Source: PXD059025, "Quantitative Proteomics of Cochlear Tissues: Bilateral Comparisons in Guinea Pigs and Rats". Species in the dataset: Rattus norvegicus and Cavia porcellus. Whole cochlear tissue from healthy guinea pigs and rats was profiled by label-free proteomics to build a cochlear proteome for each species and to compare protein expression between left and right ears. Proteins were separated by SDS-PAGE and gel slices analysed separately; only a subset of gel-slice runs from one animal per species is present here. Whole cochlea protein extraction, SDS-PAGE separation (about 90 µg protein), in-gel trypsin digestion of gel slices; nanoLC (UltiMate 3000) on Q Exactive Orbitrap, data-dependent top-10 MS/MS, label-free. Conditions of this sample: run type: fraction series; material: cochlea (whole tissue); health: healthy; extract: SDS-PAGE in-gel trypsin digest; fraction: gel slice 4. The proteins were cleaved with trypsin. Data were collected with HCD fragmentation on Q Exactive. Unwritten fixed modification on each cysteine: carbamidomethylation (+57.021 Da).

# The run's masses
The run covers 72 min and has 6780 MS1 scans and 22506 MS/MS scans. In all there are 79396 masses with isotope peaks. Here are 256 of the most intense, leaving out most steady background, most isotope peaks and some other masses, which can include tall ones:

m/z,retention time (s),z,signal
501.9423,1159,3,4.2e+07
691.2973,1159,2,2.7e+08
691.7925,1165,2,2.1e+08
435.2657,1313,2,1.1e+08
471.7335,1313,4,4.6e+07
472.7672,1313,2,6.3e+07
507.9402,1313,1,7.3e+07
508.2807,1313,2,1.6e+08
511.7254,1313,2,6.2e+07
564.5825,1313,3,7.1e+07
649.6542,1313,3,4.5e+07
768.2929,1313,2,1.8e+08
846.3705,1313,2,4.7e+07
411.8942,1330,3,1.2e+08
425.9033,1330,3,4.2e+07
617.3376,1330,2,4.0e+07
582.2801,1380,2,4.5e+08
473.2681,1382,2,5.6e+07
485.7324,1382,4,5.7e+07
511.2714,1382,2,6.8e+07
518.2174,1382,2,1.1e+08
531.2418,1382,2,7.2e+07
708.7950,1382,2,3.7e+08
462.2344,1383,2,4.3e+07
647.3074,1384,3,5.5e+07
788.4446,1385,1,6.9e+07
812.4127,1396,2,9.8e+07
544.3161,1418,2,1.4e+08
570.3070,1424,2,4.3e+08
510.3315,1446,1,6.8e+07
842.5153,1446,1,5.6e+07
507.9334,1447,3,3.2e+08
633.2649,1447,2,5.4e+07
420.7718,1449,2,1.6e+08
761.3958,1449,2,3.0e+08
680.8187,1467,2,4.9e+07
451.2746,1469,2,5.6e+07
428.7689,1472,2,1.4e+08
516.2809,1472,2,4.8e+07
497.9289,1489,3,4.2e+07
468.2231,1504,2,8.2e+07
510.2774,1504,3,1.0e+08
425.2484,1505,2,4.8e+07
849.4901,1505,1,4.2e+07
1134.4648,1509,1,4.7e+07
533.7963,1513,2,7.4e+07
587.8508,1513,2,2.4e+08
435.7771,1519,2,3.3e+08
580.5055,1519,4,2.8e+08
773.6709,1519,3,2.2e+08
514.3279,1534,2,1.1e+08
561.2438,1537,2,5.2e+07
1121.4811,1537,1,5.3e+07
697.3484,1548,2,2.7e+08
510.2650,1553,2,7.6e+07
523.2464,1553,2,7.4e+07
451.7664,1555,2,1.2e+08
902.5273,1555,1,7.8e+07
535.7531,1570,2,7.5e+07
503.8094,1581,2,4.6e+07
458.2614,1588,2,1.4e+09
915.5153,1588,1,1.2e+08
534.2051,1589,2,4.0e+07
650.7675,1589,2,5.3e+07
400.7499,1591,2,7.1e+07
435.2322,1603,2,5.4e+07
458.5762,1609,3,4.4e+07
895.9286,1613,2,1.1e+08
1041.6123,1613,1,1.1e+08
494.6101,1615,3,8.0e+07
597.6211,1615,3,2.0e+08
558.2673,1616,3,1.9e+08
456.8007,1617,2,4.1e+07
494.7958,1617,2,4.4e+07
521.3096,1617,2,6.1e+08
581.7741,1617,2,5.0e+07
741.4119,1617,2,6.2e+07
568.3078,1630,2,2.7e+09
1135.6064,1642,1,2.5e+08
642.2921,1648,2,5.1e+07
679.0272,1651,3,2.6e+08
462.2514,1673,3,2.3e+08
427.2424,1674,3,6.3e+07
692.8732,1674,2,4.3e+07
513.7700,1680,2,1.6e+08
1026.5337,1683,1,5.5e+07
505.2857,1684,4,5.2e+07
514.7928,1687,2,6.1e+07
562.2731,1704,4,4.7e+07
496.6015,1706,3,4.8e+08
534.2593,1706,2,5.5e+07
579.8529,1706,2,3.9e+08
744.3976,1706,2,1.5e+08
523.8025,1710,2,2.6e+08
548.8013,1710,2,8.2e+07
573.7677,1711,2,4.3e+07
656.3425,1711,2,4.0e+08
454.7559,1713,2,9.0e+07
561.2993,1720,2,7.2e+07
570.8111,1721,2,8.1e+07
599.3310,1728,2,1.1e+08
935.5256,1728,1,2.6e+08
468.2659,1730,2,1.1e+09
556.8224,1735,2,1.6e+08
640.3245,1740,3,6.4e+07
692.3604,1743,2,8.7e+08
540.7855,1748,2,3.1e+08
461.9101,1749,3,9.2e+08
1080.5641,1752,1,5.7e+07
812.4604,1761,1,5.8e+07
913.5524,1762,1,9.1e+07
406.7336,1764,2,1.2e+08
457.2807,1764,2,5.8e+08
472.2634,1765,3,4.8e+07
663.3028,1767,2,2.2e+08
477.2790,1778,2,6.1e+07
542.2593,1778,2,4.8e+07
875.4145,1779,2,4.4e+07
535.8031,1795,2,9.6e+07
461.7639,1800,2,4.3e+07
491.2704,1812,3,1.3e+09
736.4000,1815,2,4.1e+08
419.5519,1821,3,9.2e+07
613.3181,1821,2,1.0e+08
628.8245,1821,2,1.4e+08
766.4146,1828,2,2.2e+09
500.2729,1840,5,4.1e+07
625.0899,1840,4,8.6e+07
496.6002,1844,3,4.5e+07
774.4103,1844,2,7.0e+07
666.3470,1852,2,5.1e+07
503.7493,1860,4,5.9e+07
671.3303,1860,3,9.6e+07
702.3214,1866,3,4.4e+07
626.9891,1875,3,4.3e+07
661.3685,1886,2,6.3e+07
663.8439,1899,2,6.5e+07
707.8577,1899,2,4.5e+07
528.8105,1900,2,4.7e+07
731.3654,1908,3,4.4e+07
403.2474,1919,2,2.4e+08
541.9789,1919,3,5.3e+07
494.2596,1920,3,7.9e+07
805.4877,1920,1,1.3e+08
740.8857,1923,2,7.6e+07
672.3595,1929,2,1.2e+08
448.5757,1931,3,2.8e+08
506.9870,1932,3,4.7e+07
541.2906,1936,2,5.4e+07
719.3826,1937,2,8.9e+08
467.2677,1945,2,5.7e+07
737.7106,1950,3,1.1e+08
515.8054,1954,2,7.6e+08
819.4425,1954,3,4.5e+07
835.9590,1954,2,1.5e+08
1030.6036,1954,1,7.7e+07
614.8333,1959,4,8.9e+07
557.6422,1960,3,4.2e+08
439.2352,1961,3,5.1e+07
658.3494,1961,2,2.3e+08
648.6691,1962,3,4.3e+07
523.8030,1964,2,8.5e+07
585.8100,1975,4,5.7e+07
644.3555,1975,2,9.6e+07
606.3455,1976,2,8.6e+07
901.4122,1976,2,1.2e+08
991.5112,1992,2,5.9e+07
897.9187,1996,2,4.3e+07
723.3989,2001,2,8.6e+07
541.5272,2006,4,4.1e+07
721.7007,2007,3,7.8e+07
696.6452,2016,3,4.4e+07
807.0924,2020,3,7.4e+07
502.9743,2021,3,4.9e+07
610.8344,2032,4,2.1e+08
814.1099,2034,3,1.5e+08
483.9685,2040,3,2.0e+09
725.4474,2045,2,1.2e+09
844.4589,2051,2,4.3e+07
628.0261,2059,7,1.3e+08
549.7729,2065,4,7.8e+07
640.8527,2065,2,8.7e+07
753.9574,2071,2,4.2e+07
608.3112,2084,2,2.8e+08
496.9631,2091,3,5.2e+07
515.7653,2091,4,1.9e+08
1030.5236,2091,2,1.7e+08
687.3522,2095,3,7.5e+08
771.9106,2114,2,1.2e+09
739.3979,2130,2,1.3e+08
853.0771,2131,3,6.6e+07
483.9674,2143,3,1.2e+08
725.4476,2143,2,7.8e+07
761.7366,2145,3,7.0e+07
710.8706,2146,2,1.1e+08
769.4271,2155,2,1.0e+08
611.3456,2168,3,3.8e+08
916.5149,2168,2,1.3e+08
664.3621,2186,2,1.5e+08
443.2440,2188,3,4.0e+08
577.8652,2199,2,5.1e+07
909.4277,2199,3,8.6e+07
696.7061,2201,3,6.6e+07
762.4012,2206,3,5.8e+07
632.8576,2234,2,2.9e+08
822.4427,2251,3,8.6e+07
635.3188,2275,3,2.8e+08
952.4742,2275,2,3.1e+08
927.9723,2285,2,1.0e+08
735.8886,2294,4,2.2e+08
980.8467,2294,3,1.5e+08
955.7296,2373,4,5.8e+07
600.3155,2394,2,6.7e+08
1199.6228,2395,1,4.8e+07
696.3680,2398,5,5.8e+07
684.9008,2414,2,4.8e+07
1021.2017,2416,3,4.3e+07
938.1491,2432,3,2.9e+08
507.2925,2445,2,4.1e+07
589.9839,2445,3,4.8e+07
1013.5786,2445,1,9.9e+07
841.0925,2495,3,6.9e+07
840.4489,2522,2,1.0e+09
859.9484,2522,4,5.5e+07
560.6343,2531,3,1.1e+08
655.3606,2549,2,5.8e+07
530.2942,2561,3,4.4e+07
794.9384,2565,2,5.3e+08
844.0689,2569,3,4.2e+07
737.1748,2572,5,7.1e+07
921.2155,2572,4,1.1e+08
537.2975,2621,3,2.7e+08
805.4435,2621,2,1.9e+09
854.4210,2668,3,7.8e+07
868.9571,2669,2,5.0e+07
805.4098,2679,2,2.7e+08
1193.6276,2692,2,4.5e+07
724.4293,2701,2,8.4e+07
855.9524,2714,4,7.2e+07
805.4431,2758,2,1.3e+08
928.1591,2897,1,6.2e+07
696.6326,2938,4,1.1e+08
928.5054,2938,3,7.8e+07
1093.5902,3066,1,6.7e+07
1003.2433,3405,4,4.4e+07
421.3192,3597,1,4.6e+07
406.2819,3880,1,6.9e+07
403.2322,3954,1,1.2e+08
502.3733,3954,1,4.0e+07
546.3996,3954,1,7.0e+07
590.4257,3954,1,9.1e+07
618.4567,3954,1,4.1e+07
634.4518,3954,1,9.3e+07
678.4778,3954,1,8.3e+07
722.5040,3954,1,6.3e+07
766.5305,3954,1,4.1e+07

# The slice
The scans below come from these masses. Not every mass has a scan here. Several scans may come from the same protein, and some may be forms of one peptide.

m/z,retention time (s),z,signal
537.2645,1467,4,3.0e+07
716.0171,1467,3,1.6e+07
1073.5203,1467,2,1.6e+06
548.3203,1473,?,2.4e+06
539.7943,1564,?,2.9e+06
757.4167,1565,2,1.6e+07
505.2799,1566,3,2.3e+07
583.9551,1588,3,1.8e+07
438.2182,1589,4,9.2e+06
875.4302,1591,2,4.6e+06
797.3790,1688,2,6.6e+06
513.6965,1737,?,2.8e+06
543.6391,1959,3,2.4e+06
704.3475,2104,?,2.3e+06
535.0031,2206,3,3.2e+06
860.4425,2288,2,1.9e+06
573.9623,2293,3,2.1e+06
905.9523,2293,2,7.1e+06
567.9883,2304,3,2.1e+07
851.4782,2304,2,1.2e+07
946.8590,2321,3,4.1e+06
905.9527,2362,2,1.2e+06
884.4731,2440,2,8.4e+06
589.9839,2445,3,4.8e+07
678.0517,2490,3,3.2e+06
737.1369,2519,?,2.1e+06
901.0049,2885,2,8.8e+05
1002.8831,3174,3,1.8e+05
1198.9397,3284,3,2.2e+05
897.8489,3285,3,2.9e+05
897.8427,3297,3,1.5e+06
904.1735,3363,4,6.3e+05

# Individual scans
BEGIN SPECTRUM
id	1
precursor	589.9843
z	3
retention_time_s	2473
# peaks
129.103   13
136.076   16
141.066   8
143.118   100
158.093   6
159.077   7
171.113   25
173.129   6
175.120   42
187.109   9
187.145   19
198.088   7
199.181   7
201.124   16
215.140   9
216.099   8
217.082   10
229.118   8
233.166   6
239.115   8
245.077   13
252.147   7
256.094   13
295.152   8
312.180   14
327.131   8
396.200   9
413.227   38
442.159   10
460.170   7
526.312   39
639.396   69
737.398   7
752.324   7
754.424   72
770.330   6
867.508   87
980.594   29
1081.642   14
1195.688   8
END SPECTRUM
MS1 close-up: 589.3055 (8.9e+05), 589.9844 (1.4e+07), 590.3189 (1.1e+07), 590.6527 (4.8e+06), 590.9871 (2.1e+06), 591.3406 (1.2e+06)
Sequence: GLGTDENTIIDIITHR (high, 99%)
Fragment annotation: 175.120 is y1, 312.180 is y2, 413.227 is y3, 526.312 is y4, 639.396 is y5, 754.424 is y6, 867.508 is y7, 980.594 is y8, 1081.642 is y9, 1195.688 is y10, 171.113 is b2, 158.093 is y1-NH3, 295.152 is y2-NH3, 396.200 is y3-NH3, 737.398 is y6-NH3, 770.330 is b8-H2O, 143.118 is a2, 141.066 is internal GT-H2O, 159.077 is internal GT, 187.145 is internal TI-CO, 198.088 is internal NT-H2O, 201.124 is internal ID-CO, 215.140 is internal TI, 216.099 is internal NT, 217.082 is internal TD, 229.118 is internal ID, 239.115 is internal TH, 245.077 is internal DE, 460.170 is internal TDEN

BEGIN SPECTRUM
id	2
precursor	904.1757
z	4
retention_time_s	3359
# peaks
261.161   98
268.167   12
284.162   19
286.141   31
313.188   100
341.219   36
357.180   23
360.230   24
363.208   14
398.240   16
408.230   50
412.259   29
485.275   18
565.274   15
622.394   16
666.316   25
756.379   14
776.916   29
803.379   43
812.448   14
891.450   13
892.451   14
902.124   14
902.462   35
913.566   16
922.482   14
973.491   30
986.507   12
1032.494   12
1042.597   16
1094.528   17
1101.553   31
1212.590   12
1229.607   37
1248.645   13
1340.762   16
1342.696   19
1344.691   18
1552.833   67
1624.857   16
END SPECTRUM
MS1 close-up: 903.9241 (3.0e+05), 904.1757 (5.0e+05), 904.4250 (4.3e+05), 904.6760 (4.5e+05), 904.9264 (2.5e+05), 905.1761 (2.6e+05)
Sequence: no confident match

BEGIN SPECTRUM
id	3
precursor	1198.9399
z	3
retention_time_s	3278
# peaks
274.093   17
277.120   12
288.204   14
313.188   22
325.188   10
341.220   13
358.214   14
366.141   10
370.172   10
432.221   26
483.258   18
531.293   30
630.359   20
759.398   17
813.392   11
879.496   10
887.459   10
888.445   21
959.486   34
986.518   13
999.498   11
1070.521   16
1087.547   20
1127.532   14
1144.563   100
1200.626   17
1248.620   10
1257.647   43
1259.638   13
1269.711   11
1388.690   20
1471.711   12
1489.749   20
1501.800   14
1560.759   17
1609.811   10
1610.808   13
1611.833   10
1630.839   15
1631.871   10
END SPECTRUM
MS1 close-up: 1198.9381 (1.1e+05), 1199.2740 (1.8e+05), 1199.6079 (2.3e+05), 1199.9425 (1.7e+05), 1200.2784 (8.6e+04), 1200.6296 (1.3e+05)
Sequence: ASGATILSTLANLEGEETFEATMLGQAEEVVQER (fairly high, 90%)
Fragment annotation: 432.221 is y3, 531.293 is y4, 630.359 is y5, 759.398 is y6, 888.445 is y7, 959.486 is y8, 1087.547 is y9, 1144.563 is y10, 1257.647 is y11, 1388.690 is y12, 1489.749 is y13, 1560.759 is y14, 1070.521 is y9-NH3, 1127.532 is y10-NH3, 1471.711 is y13-H2O, 370.172 is b5-H2O, 483.258 is b6-H2O, 277.120 is internal FE

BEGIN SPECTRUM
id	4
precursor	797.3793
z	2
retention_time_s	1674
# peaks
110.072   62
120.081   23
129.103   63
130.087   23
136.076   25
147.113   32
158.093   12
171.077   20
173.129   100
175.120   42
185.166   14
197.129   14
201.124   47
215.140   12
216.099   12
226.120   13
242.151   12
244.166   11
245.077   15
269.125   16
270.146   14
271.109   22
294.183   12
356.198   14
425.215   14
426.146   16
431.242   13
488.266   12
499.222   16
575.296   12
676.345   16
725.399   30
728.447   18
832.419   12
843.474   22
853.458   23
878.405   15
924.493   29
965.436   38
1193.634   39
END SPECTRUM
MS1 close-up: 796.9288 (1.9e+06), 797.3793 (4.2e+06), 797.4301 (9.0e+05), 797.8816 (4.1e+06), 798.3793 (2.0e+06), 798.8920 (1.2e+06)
Sequence: SLEDALSSDTSGHFK (high, 99%)
Fragment annotation: 147.113 is y1, 294.183 is y2, 431.242 is y3, 488.266 is y4, 575.296 is y5, 676.345 is y6, 878.405 is y8, 965.436 is y9, 201.124 is b2, 129.103 is y1-H2O, 130.087 is y1-NH3, 173.129 is a2, 245.077 is internal ED, 110.072 is immonium H, 120.081 is immonium F

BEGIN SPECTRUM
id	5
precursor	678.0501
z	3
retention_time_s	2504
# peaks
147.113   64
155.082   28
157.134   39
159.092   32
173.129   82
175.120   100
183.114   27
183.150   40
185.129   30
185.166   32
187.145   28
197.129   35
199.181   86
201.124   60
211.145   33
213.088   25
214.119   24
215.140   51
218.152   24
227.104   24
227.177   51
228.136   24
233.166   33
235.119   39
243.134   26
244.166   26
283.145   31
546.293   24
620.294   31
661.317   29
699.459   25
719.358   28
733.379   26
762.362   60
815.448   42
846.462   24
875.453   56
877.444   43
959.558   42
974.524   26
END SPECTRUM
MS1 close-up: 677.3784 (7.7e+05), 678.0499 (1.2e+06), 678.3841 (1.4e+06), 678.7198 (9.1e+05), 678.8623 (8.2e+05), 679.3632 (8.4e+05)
Sequence: LLLPHWAQVVLTDQEAAK (high, 99%)
Fragment annotation: 147.113 is y1, 218.152 is y2, 546.293 is y5, 661.317 is y6, 762.362 is y7, 875.453 is y8, 974.524 is y9, 227.177 is b2, 959.558 is b8, 201.124 is y2-NH3, 199.181 is a2, 620.294 is internal PHWAQ, 159.092 is immonium W

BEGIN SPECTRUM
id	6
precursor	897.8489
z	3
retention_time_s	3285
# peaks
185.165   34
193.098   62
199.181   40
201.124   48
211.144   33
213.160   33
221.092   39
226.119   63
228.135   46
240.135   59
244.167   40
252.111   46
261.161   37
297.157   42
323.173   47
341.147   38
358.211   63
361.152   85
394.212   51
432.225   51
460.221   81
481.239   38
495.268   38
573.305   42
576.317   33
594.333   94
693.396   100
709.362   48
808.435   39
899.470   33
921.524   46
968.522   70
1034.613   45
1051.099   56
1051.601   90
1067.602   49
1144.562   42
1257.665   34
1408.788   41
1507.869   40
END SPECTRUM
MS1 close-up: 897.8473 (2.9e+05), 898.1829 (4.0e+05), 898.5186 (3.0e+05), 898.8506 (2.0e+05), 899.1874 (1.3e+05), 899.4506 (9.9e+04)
Sequence: GYGTVIPPQASLVFQVLLVDVHNPK (fairly high, 90%)
Fragment annotation: 244.167 is y2, 358.211 is y3, 495.268 is y4, 594.333 is y5, 709.362 is y6, 808.435 is y7, 921.524 is y8, 1034.613 is y9, 1408.788 is y12, 1507.869 is y13, 1051.099 is y19 2+, 221.092 is b2, 361.152 is b4-H2O, 460.221 is b5-H2O, 573.305 is b6-H2O, 193.098 is a2, 185.165 is internal VI-CO, 201.124 is internal TV, 211.144 is internal IP, 213.160 is internal VI, 226.119 is internal PQ, 228.135 is internal QV, 252.111 is internal HN, 297.157 is internal PQA, 323.173 is internal PPQ, 394.212 is internal PPQA, 481.239 is internal PPQAS, 1051.601 is y19 2+ isotope

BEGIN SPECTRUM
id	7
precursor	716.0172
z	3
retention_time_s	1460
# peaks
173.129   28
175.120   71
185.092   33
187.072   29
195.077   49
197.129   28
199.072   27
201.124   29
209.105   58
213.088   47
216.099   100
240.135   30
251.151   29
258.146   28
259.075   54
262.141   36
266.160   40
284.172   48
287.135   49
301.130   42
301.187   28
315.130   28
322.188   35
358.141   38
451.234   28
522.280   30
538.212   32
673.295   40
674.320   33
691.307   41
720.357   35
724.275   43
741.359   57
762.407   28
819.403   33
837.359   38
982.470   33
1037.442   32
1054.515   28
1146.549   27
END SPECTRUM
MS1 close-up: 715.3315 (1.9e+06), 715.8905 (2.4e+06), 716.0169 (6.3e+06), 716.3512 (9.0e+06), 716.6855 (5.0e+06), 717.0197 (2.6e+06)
Sequence: TNAEIHAINEAYKEDYHK (fairly high, 90%)
Fragment annotation: 284.172 is y2, 691.307 is y5, 819.403 is y6, 982.470 is y7, 216.099 is b2, 287.135 is b3, 266.160 is y2-H2O, 673.295 is y5-H2O, 199.072 is b2-NH3, 1146.549 is b11-H2O, 315.130 is internal NAE, 322.188 is internal IHA, 451.234 is internal AEIH

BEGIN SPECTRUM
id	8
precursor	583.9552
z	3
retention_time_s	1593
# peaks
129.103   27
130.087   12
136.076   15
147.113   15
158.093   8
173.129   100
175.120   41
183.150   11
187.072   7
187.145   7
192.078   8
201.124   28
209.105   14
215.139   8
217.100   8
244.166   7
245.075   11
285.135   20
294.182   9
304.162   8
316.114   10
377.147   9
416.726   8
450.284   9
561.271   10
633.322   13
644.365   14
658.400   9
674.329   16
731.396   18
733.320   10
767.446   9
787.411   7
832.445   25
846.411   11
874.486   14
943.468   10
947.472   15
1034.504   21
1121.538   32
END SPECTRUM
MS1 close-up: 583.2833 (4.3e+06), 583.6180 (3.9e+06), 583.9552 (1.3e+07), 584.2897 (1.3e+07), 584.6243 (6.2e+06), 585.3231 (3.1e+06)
Relative to scan 4, this peptide measures about 156.10 Da heavier. The peaks in common include scan 4's b2. Shifted by that mass: scan 4's y2 to 450.284 (y3 here), y4 to 644.365 (y5 here), y5 to 731.396 (y6 here), y6 to 832.445 (y7 here), y8 to 1034.504 (y9 here).
Sequence: SLEDALSSDTSGHFKR (high, 99%)
Fragment annotation: 175.120 is y1, 450.284 is y3, 644.365 is y5, 731.396 is y6, 832.445 is y7, 416.726 is y7 2+, 947.472 is y8, 1034.504 is y9, 1121.538 is y10, 561.271 is y10 2+, 201.124 is b2, 158.093 is y1-NH3, 173.129 is a2, 187.072 is internal DA, 285.135 is internal HF, 316.114 is internal EDA

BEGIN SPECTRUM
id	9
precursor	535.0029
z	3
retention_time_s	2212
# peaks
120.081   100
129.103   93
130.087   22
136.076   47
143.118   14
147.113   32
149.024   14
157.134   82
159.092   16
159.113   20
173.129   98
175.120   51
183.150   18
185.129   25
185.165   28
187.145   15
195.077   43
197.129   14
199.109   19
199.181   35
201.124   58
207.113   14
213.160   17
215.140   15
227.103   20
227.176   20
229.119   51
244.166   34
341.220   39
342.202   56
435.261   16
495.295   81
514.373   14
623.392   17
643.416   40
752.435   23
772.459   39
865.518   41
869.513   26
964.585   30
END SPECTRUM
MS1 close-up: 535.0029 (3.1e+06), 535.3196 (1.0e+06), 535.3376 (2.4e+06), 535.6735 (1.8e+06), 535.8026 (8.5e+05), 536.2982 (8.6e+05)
Sequence: AIIDILVIEKPGPPK (high, 99%)
Fragment annotation: 147.113 is y1, 244.166 is y2, 341.220 is y3, 495.295 is y5, 623.392 is y6, 752.435 is y7, 865.518 is y8, 964.585 is y9, 185.129 is b2, 129.103 is y1-H2O, 130.087 is y1-NH3, 157.134 is a2, 342.202 is internal IID

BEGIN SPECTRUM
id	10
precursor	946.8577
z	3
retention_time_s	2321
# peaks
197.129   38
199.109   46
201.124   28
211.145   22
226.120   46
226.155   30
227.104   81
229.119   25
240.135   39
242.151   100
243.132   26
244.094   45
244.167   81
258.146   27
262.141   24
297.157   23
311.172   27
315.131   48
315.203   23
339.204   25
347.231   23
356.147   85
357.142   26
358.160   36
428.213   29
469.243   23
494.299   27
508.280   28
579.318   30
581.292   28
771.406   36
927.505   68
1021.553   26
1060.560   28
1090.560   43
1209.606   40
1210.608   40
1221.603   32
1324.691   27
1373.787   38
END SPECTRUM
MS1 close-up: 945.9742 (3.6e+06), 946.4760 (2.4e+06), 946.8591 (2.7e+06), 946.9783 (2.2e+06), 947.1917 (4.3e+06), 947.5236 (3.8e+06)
Sequence: VAAVSSAGAGPAAVLDQPVHIQEIIEAPK (low, 60%)
Fragment annotation: 244.167 is y2, 315.203 is y3, 1373.787 is y12, 242.151 is b3, 771.406 is b10, 226.155 is y2-H2O, 226.120 is internal AGP, 240.135 is internal PAA, 258.146 is internal AVS, 297.157 is internal AGPA, 339.204 is internal PAAV

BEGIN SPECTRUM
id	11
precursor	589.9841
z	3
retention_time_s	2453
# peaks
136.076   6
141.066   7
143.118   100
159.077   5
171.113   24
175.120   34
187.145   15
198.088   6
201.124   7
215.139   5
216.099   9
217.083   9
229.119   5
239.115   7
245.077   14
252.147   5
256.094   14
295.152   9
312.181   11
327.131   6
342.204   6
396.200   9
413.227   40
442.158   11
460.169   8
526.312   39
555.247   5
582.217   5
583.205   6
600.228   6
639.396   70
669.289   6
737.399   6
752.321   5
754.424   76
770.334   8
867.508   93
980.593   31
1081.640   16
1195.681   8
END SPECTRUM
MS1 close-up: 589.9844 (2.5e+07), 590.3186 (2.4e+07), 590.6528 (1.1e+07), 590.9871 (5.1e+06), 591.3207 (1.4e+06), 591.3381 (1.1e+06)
The same precursor as scan 1 and at about the same time. The peaks in common include scan 1's y3, y4, y5, y6, y7, y8, y9 and y10.
Sequence: GLGTDENTIIDIITHR (high, 99%)
Fragment annotation: 175.120 is y1, 312.181 is y2, 413.227 is y3, 526.312 is y4, 639.396 is y5, 754.424 is y6, 867.508 is y7, 980.593 is y8, 1081.640 is y9, 1195.681 is y10, 171.113 is b2, 295.152 is y2-NH3, 396.200 is y3-NH3, 737.399 is y6-NH3, 555.247 is b6-H2O, 669.289 is b7-H2O, 770.334 is b8-H2O, 143.118 is a2, 141.066 is internal GT-H2O, 159.077 is internal GT, 187.145 is internal TI-CO, 198.088 is internal NT-H2O, 201.124 is internal ID-CO, 215.139 is internal TI, 216.099 is internal NT, 217.083 is internal TD, 229.119 is internal ID, 239.115 is internal TH, 245.077 is internal DE, 342.204 is internal IID, 460.169 is internal TDEN

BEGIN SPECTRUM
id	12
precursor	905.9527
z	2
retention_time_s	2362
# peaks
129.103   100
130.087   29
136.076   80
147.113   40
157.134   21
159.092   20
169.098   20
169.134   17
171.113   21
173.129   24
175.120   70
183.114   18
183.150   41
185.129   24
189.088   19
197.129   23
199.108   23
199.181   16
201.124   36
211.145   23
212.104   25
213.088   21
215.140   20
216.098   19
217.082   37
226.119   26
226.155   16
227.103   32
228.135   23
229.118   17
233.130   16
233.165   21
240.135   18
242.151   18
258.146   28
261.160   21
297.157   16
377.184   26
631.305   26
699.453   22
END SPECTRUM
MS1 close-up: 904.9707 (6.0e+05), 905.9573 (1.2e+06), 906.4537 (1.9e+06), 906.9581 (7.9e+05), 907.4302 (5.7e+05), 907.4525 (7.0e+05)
Sequence: SEADLFNIQQEFIEK (low, 60%)
Fragment annotation: 147.113 is y1, 217.082 is b2, 129.103 is y1-H2O, 130.087 is y1-NH3, 258.146 is y2-H2O, 189.088 is a2

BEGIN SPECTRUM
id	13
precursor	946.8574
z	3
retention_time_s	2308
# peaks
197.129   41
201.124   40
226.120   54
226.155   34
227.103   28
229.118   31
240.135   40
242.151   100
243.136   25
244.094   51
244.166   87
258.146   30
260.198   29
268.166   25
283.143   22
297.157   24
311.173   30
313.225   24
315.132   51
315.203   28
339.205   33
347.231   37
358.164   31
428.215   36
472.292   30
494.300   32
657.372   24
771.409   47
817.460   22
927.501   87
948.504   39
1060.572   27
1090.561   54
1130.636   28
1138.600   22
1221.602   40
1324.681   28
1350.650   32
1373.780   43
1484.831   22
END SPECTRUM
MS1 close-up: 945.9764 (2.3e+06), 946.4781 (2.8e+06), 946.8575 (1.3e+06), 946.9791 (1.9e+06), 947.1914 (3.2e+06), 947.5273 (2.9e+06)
Sequence: VAAVSSAGAGPAAVLDQPVHIQEIIEAPK (low, 60%)
Fragment annotation: 244.166 is y2, 315.203 is y3, 1373.780 is y12, 242.151 is b3, 771.409 is b10, 226.155 is y2-H2O, 1484.831 is y13-NH3, 226.120 is internal AGP, 240.135 is internal PAA, 258.146 is internal AVS, 283.143 is internal GAGP, 297.157 is internal AGPA, 339.205 is internal PAAV

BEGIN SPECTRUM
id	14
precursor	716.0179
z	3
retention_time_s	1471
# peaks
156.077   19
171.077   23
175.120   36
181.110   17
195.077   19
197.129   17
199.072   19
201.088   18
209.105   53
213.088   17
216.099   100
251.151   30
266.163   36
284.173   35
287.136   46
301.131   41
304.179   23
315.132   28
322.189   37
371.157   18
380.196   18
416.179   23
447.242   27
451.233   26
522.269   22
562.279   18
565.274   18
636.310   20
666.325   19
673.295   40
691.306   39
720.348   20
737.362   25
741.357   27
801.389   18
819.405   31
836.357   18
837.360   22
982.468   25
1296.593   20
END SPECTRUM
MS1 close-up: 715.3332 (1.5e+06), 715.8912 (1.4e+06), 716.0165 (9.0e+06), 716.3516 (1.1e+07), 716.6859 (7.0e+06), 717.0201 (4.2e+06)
Same precursor as scan 7 and at about the same time. Recurring here: that scan's b2, b3, y2, y5, y6 and y7.
Sequence: TNAEIHAINEAYKEDYHK (high, 99%)
Fragment annotation: 284.173 is y2, 447.242 is y3, 691.306 is y5, 819.405 is y6, 982.468 is y7, 1296.593 is y10, 216.099 is b2, 287.136 is b3, 416.179 is b4, 666.325 is b6, 737.362 is b7, 266.163 is y2-H2O, 673.295 is y5-H2O, 801.389 is y6-H2O, 199.072 is b2-NH3, 181.110 is internal HA-CO, 201.088 is internal AE, 209.105 is internal HA, 251.151 is internal IH, 301.131 is internal YH, 315.132 is internal NAE, 322.189 is internal IHA, 380.196 is internal EIH, 451.233 is internal AEIH

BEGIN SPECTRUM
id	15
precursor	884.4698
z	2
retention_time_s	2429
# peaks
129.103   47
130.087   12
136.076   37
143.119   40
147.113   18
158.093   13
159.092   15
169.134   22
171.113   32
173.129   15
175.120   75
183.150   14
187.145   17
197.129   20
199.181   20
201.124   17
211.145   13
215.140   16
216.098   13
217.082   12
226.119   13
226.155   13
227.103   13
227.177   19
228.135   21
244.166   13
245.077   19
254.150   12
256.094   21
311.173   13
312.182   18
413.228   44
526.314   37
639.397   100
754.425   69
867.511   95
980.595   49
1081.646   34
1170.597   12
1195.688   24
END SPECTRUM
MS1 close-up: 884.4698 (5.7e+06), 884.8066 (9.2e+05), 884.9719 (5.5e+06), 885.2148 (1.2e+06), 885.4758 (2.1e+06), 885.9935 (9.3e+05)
The same neutral mass as scan 11, in a different charge state and at about the same time. Shared peaks include scan 11's y3, y4, y5, y6, y7, y8, y9 and y10.
Sequence: GLGTDENTIIDIITHR (high, 99%)
Fragment annotation: 175.120 is y1, 312.182 is y2, 413.228 is y3, 526.314 is y4, 639.397 is y5, 754.425 is y6, 867.511 is y7, 980.595 is y8, 1081.646 is y9, 1195.688 is y10, 171.113 is b2, 228.135 is b3, 158.093 is y1-NH3, 311.173 is b4-H2O, 143.119 is a2, 187.145 is internal TI-CO, 197.129 is internal TI-H2O, 199.181 is internal II-CO, 215.140 is internal TI, 216.098 is internal NT, 217.082 is internal TD, 227.177 is internal II, 245.077 is internal DE

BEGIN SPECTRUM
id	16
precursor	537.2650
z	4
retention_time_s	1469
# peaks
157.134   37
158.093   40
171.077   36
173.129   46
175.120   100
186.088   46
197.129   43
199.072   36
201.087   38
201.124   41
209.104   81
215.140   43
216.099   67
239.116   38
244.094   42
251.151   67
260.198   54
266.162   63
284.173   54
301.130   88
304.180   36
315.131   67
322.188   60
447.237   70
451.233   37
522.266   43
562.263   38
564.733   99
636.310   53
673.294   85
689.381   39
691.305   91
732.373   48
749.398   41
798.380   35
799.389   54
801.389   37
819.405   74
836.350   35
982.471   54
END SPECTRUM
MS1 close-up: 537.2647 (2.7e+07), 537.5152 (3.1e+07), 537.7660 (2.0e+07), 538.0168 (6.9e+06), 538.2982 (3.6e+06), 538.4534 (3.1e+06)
The same neutral mass as scan 14, in a different charge state and at about the same time. Recurring here: scan 14's b2, y2, y3, y5, y6 and y7.
Sequence: TNAEIHAINEAYKEDYHK (fairly high, 90%)
Fragment annotation: 284.173 is y2, 447.237 is y3, 562.263 is y4, 691.305 is y5, 819.405 is y6, 982.471 is y7, 216.099 is b2, 266.162 is y2-H2O, 673.294 is y5-H2O, 801.389 is y6-H2O, 199.072 is b2-NH3, 315.131 is internal NAE, 322.188 is internal IHA, 451.233 is internal AEIH

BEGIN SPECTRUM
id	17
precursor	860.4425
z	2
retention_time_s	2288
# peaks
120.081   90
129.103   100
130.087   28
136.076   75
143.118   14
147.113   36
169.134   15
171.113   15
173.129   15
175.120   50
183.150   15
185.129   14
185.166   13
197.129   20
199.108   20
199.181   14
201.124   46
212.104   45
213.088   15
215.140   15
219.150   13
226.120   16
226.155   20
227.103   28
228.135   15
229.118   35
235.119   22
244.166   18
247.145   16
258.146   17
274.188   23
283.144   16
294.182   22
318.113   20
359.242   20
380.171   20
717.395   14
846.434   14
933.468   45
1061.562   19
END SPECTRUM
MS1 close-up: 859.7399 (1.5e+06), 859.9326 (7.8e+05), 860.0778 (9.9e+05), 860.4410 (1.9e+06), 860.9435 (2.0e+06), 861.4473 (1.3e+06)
Sequence: DLMADLKSEVSGDLAR (fairly high, 90%)
Fragment annotation: 175.120 is y1, 359.242 is y3, 717.395 is y7, 846.434 is y8, 933.468 is y9, 1061.562 is y10, 229.118 is b2, 201.124 is a2, 318.113 is internal MAD

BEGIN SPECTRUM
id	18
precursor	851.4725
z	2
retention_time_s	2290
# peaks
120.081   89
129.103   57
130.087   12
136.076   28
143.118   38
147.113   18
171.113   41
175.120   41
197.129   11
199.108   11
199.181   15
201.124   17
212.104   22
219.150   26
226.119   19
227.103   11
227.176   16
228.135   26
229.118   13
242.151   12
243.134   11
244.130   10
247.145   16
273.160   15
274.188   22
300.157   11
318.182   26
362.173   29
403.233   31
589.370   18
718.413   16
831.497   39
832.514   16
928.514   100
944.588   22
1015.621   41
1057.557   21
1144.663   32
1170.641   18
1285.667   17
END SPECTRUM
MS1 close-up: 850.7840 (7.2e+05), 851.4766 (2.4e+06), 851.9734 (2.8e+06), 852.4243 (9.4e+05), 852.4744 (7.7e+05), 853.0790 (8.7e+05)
Sequence: GIGSDKEAILELITSR (fairly high, 90%)
Fragment annotation: 175.120 is y1, 589.370 is y5, 718.413 is y6, 831.497 is y7, 944.588 is y8, 1015.621 is y9, 1144.663 is y10, 171.113 is b2, 228.135 is b3, 143.118 is a2

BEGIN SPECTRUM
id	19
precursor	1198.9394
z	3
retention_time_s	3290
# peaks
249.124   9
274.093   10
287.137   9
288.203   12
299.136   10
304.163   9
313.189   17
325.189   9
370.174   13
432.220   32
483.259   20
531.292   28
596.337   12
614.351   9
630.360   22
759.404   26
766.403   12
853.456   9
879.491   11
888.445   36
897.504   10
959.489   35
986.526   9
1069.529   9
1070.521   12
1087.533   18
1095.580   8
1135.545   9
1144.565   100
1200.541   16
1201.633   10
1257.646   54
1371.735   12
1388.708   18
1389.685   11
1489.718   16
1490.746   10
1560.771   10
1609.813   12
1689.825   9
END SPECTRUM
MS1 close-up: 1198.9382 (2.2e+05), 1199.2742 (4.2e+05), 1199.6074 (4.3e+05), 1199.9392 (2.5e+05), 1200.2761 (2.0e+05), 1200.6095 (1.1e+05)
Same precursor as scan 3 and at about the same time. Shared peaks include scan 3's y7, y8, y9, y10, y11, y12, y13 and y14.
Sequence: ASGATILSTLANLEGEETFEATMLGQAEEVVQER (fairly high, 90%)
Fragment annotation: 304.163 is y2, 432.220 is y3, 531.292 is y4, 630.360 is y5, 759.404 is y6, 888.445 is y7, 959.489 is y8, 1087.533 is y9, 1144.565 is y10, 1257.646 is y11, 1388.708 is y12, 1489.718 is y13, 1560.771 is y14, 1689.825 is y15, 287.137 is b4, 614.351 is b7, 1069.529 is y9-H2O, 1070.521 is y9-NH3, 370.174 is b5-H2O, 483.259 is b6-H2O, 596.337 is b7-H2O, 897.504 is b10-H2O, 249.124 is internal TF

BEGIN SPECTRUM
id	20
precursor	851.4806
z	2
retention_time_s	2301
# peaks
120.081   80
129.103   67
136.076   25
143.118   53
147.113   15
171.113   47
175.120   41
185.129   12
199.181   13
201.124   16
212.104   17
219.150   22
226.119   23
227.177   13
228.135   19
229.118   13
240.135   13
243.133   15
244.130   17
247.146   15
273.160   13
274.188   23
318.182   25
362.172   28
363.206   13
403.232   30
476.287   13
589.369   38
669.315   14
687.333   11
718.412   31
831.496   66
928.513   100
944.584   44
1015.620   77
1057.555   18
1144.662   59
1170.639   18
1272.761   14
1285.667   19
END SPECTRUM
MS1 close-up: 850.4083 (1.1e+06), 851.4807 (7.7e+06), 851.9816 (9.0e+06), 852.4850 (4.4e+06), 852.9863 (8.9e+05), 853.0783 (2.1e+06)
Same precursor as scan 18 and at about the same time. Shared peaks include scan 18's b3, y1, y5, y6, y7, y8, y9 and y10.
Sequence: GIGSDKEAILELITSR (high, 99%)
Fragment annotation: 175.120 is y1, 476.287 is y4, 589.369 is y5, 718.412 is y6, 831.496 is y7, 944.584 is y8, 1015.620 is y9, 1144.662 is y10, 1272.761 is y11, 171.113 is b2, 228.135 is b3, 687.333 is b7, 143.118 is a2, 185.129 is internal AI, 199.181 is internal IL-CO, 227.177 is internal IL, 243.133 is internal LE, 244.130 is internal DK

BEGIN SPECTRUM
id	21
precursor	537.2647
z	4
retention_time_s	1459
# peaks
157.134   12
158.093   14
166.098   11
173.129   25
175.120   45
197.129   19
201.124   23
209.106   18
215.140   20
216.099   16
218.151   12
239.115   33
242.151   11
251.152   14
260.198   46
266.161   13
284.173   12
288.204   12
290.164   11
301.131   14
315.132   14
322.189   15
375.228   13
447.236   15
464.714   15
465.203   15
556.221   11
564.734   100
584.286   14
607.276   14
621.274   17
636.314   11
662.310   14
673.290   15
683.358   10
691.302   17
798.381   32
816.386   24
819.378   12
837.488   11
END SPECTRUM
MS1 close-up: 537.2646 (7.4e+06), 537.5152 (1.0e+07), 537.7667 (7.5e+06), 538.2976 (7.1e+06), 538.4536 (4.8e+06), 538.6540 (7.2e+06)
The same neutral mass as scan 7, in a different charge state and at about the same time. The peaks in common include scan 7's b2, y2 and y5.
Sequence: TNAEIHAINEAYKEDYHK (low, 60%)
Fragment annotation: 284.173 is y2, 447.236 is y3, 691.302 is y5, 216.099 is b2, 266.161 is y2-H2O, 673.290 is y5-H2O

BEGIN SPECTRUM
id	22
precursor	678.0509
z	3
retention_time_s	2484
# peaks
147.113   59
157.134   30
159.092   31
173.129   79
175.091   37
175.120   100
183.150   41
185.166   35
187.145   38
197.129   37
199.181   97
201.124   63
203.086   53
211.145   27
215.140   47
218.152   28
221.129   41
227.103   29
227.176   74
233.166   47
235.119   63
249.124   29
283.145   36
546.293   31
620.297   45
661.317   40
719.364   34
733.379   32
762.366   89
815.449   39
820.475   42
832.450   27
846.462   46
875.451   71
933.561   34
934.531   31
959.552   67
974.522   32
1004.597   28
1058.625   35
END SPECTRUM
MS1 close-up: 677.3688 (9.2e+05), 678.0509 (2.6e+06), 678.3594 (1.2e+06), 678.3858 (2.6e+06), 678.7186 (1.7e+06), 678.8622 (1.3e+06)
The same precursor as scan 5 and at about the same time. The peaks in common include scan 5's b8, y1, y2, y5, y6, y7, y8 and y9.
Sequence: LLLPHWAQVVLTDQEAAK (high, 99%)
Fragment annotation: 147.113 is y1, 218.152 is y2, 546.293 is y5, 661.317 is y6, 762.366 is y7, 875.451 is y8, 974.522 is y9, 227.176 is b2, 959.552 is b8, 1058.625 is b9, 201.124 is y2-NH3, 199.181 is a2, 620.297 is internal PHWAQ, 719.364 is internal PHWAQV, 159.092 is immonium W

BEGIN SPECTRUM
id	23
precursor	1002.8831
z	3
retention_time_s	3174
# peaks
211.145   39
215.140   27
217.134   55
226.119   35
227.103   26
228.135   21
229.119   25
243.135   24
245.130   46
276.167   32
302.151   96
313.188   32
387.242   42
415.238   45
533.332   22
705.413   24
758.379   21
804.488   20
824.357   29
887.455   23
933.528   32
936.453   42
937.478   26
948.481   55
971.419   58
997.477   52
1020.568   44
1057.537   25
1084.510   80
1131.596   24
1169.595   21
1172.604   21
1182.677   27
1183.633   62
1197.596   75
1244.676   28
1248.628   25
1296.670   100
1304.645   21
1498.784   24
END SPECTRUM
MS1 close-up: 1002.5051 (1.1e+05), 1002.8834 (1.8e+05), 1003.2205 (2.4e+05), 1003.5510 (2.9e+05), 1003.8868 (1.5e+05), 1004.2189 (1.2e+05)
Sequence: VNSEQEHFLIVPFGLLYSEVTASSLVK (fairly high, 90%)
Fragment annotation: 533.332 is y5, 705.413 is y7, 804.488 is y8, 933.528 is y9, 1020.568 is y10, 1183.633 is y11, 824.357 is b7, 971.419 is b8, 1084.510 is b9, 1197.596 is b10, 1296.670 is b11, 215.140 is y4-NH3 2+, 1169.595 is a10, 302.151 is internal PFG, 415.238 is internal PFGL

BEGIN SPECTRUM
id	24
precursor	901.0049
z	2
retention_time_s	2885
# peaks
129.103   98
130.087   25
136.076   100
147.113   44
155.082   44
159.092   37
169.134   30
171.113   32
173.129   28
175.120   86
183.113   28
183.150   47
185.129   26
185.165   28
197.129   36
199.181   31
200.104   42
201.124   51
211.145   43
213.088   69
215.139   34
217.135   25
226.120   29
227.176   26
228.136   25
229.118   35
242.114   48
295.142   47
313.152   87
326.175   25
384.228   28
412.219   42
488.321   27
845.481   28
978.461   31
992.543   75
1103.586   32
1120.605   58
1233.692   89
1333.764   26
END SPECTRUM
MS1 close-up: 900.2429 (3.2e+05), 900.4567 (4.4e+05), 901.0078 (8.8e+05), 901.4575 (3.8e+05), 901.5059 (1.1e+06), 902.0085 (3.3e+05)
Sequence: GVPGSAVLQFEVELLSR (fairly high, 90%)
Fragment annotation: 175.120 is y1, 488.321 is y4, 845.481 is y7, 992.543 is y8, 1120.605 is y9, 1233.692 is y10, 1103.586 is y9-NH3, 129.103 is a2, 242.114 is internal PGS, 313.152 is internal PGSA, 412.219 is internal PGSAV

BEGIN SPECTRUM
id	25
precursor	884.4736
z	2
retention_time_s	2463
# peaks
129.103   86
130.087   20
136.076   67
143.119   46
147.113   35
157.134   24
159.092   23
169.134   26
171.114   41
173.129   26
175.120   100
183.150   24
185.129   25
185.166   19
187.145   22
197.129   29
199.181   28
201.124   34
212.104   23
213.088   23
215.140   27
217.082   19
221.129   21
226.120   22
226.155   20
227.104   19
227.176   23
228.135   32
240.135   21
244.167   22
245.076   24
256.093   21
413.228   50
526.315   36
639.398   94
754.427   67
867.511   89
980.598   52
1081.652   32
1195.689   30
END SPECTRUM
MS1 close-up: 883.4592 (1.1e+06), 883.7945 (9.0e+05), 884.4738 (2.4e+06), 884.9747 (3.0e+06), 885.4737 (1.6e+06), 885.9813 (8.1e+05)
The same neutral mass as scan 1, at another charge and at about the same time. Shared peaks include scan 1's y3, y4, y5, y6, y7, y8, y9 and y10.
Sequence: GLGTDENTIIDIITHR (high, 99%)
Fragment annotation: 175.120 is y1, 413.228 is y3, 526.315 is y4, 639.398 is y5, 754.427 is y6, 867.511 is y7, 980.598 is y8, 1081.652 is y9, 1195.689 is y10, 171.114 is b2, 228.135 is b3, 143.119 is a2, 187.145 is internal TI-CO, 197.129 is internal TI-H2O, 199.181 is internal II-CO, 215.140 is internal TI, 217.082 is internal TD, 227.176 is internal II, 245.076 is internal DE

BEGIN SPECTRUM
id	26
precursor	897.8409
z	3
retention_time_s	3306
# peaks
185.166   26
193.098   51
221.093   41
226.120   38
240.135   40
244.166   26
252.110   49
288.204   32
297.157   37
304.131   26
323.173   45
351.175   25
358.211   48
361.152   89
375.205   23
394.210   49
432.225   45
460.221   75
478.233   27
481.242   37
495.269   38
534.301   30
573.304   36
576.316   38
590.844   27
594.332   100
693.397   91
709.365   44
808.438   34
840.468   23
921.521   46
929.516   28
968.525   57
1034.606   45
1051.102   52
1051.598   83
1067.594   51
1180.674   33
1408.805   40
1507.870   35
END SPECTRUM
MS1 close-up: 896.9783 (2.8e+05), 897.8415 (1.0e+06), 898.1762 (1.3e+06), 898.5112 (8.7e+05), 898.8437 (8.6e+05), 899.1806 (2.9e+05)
Same precursor as scan 6 and at about the same time. Shared peaks include that scan's y5, y6, y7, y8, y9, y12, y13 and y19 2+.
Sequence: GYGTVIPPQASLVFQVLLVDVHNPK (high, 99%)
Fragment annotation: 244.166 is y2, 358.211 is y3, 495.269 is y4, 594.332 is y5, 709.365 is y6, 808.438 is y7, 921.521 is y8, 1034.606 is y9, 1408.805 is y12, 1507.870 is y13, 1051.102 is y19 2+, 221.093 is b2, 478.233 is b5, 361.152 is b4-H2O, 460.221 is b5-H2O, 573.304 is b6-H2O, 193.098 is a2, 226.120 is internal PQ, 252.110 is internal HN, 297.157 is internal PQA, 323.173 is internal PPQ, 375.205 is internal VFQ, 394.210 is internal PPQA, 481.242 is internal PPQAS, 1051.598 is y19 2+ isotope

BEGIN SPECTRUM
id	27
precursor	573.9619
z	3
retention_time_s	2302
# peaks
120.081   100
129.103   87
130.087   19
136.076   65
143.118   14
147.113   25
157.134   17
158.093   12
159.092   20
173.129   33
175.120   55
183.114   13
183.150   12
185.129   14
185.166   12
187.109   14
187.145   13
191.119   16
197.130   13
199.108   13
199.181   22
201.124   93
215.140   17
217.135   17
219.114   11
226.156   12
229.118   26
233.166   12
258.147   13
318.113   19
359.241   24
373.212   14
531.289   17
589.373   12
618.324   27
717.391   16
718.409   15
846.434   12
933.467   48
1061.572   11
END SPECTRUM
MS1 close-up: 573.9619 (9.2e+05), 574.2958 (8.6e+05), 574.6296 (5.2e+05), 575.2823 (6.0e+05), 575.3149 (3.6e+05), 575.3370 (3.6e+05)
The same neutral mass as scan 17, in a different charge state and at about the same time. Recurring here: scan 17's b2, y1, y3, y7, y8, y9 and y10.
Sequence: DLMADLKSEVSGDLAR (high, 99%)
Fragment annotation: 175.120 is y1, 359.241 is y3, 531.289 is y5, 618.324 is y6, 717.391 is y7, 846.434 is y8, 933.467 is y9, 1061.572 is y10, 229.118 is b2, 158.093 is y1-NH3, 201.124 is a2, 318.113 is internal MAD

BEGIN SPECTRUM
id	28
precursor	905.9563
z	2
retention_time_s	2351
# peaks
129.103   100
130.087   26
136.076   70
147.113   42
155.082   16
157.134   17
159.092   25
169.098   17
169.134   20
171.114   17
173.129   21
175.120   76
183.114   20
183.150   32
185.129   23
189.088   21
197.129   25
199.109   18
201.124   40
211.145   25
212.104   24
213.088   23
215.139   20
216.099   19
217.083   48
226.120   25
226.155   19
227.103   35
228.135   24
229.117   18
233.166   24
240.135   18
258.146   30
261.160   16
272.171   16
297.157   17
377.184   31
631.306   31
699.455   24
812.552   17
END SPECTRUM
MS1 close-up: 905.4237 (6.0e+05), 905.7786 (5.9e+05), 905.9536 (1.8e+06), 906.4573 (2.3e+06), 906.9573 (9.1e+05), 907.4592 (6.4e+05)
Sequence: SEADLFNIQQEFIEK (low, 60%)
Fragment annotation: 147.113 is y1, 217.083 is b2, 129.103 is y1-H2O, 130.087 is y1-NH3, 258.146 is y2-H2O, 189.088 is a2

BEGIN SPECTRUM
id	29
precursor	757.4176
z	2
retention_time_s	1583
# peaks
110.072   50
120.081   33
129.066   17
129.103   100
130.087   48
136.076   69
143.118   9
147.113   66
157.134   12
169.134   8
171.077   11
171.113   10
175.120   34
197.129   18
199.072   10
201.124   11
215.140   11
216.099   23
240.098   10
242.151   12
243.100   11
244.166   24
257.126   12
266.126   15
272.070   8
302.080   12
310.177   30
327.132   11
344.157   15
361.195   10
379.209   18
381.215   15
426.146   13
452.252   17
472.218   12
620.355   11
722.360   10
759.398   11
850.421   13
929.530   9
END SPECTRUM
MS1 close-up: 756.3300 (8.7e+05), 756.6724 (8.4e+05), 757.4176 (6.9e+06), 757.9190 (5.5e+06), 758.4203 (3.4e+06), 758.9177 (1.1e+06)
Sequence: TNQQIHQLVAAYK (high, 99%)
Fragment annotation: 147.113 is y1, 310.177 is y2, 381.215 is y3, 452.252 is y4, 929.530 is y8, 216.099 is b2, 344.157 is b3, 472.218 is b4, 722.360 is b6, 850.421 is b7, 129.103 is y1-H2O, 130.087 is y1-NH3, 199.072 is b2-NH3, 327.132 is b3-NH3, 143.118 is internal VA-CO, 171.113 is internal VA, 242.151 is internal QI, 257.126 is internal QQ, 266.126 is internal HQ, 379.209 is internal QIH, 110.072 is immonium H, 136.076 is immonium Y

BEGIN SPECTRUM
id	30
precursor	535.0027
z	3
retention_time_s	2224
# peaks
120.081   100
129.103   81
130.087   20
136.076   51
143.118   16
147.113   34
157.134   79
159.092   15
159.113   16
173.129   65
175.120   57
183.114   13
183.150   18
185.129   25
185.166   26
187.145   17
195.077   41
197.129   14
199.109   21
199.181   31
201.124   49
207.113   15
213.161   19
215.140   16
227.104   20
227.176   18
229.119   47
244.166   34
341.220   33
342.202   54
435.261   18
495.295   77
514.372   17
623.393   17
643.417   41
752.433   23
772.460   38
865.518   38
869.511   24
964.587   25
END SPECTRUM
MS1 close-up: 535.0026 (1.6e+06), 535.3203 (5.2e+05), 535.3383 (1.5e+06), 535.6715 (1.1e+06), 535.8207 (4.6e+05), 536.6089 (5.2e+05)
The same precursor as scan 9 and at about the same time. The peaks in common include that scan's y1, y2, y3, y5, y6, y7, y8 and y9.
Sequence: AIIDILVIEKPGPPK (high, 99%)
Fragment annotation: 147.113 is y1, 244.166 is y2, 341.220 is y3, 495.295 is y5, 623.393 is y6, 752.433 is y7, 865.518 is y8, 964.587 is y9, 185.129 is b2, 129.103 is y1-H2O, 130.087 is y1-NH3, 157.134 is a2, 342.202 is internal IID

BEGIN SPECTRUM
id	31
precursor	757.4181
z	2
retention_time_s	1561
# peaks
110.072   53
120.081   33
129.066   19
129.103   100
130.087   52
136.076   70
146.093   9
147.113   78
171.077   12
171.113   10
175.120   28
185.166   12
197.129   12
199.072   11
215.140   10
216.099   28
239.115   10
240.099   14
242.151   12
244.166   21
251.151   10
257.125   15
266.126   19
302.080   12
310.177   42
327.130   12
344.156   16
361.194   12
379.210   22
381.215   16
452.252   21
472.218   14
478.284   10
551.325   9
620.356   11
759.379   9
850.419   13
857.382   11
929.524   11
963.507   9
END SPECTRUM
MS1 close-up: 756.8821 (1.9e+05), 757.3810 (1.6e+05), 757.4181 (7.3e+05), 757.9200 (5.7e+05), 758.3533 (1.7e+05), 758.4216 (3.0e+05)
Same precursor as scan 29 and at about the same time. The peaks in common include scan 29's b3, b4, b7, y1, y2, y3, y4 and y8.
Sequence: TNQQIHQLVAAYK (high, 99%)
Fragment annotation: 147.113 is y1, 310.177 is y2, 381.215 is y3, 452.252 is y4, 551.325 is y5, 929.524 is y8, 216.099 is b2, 344.156 is b3, 472.218 is b4, 850.419 is b7, 963.507 is b8, 129.103 is y1-H2O, 130.087 is y1-NH3, 199.072 is b2-NH3, 327.130 is b3-NH3, 171.113 is internal VA, 242.151 is internal QI, 251.151 is internal IH, 257.125 is internal QQ, 266.126 is internal HQ, 379.210 is internal QIH, 110.072 is immonium H, 136.076 is immonium Y

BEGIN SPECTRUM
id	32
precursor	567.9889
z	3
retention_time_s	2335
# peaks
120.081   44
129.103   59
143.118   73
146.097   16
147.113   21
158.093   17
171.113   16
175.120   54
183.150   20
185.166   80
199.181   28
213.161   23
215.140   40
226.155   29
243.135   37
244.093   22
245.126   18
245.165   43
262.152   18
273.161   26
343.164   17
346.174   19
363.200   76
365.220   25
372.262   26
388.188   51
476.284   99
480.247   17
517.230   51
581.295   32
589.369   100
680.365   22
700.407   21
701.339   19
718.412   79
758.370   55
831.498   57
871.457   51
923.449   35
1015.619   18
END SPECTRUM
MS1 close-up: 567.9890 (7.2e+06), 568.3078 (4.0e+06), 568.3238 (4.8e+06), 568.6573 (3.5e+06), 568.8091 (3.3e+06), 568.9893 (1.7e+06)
Same neutral mass as scan 20, in a different charge state. The peaks in common include scan 20's b2, y1, y4, y5, y6, y7 and y9.
Sequence: GIGSDKEAILELITSR (high, 99%)
Fragment annotation: 175.120 is y1, 262.152 is y2, 363.200 is y3, 476.284 is y4, 589.369 is y5, 718.412 is y6, 831.498 is y7, 1015.619 is y9, 171.113 is b2, 758.370 is b8, 871.457 is b9, 158.093 is y1-NH3, 245.126 is y2-NH3, 346.174 is y3-NH3, 700.407 is y6-H2O, 143.118 is a2, 215.140 is internal IT, 243.135 is internal LE

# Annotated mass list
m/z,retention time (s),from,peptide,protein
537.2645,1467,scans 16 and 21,TNAEIHAINEAYKEDYHK,ANXA6
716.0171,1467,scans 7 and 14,TNAEIHAINEAYKEDYHK,ANXA6
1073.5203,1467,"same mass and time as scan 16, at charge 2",TNAEIHAINEAYKEDYHK,ANXA6
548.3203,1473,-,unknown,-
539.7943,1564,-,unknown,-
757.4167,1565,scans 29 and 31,TNQQIHQLVAAYK,ANXA6
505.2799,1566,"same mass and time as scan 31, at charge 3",TNQQIHQLVAAYK,ANXA6
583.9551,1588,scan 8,SLEDALSSDTSGHFKR,ANXA6
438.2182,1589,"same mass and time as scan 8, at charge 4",SLEDALSSDTSGHFKR,ANXA6
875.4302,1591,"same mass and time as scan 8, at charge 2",SLEDALSSDTSGHFKR,ANXA6
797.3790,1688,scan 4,SLEDALSSDTSGHFK,ANXA6
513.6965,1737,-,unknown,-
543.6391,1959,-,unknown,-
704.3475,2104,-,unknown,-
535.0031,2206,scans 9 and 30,AIIDILVIEKPGPPK,MYBPH
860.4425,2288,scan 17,DLMADLKSEVSGDLAR,ANXA6
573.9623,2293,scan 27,DLMADLKSEVSGDLAR,ANXA6
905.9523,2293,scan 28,SEADLFNIQQEFIEK (uncertain),"ANXA6, if the peptide is right"
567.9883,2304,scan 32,GIGSDKEAILELITSR,ANXA6
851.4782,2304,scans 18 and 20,GIGSDKEAILELITSR,ANXA6
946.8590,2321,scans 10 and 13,VAAVSSAGAGPAAVLDQPVHIQEIIEAPK (uncertain),"MYBPH, if the peptide is right"
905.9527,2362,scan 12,SEADLFNIQQEFIEK (uncertain),"ANXA6, if the peptide is right"
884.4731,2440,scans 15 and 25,GLGTDENTIIDIITHR,ANXA6
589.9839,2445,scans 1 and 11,GLGTDENTIIDIITHR,ANXA6
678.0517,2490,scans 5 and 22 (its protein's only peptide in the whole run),LLLPHWAQVVLTDQEAAK,GBA1 (rests on one peptide)
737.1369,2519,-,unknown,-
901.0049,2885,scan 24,GVPGSAVLQFEVELLSR,FKBP10
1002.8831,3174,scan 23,VNSEQEHFLIVPFGLLYSEVTASSLVK,Add1
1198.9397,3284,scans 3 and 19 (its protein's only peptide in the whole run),ASGATILSTLANLEGEETFEATMLGQAEEVVQER,TCP1 (rests on one peptide)
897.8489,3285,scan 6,GYGTVIPPQASLVFQVLLVDVHNPK,FKBP10
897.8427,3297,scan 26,GYGTVIPPQASLVFQVLLVDVHNPK,FKBP10
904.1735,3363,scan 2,unknown,-

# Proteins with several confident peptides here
- Scans 1, 4, 7, 8, 11, 14, 15, 16, 17, 18, 20, 25, 27, 29, 31 and 32: 7 peptides of Annexin (ANXA6, A0A286X7S2). These scans cover residues 95-110, 183-195, 438-453, 472-487 and 526-559 of its 753 residues. Scans 12, 21 and 28 may belong here too.
- Scans 6, 24 and 26: 2 peptides of peptidylprolyl isomerase (FKBP10, A0A286XN39). These scans cover residues 236-260 and 464-480 of its 577 residues.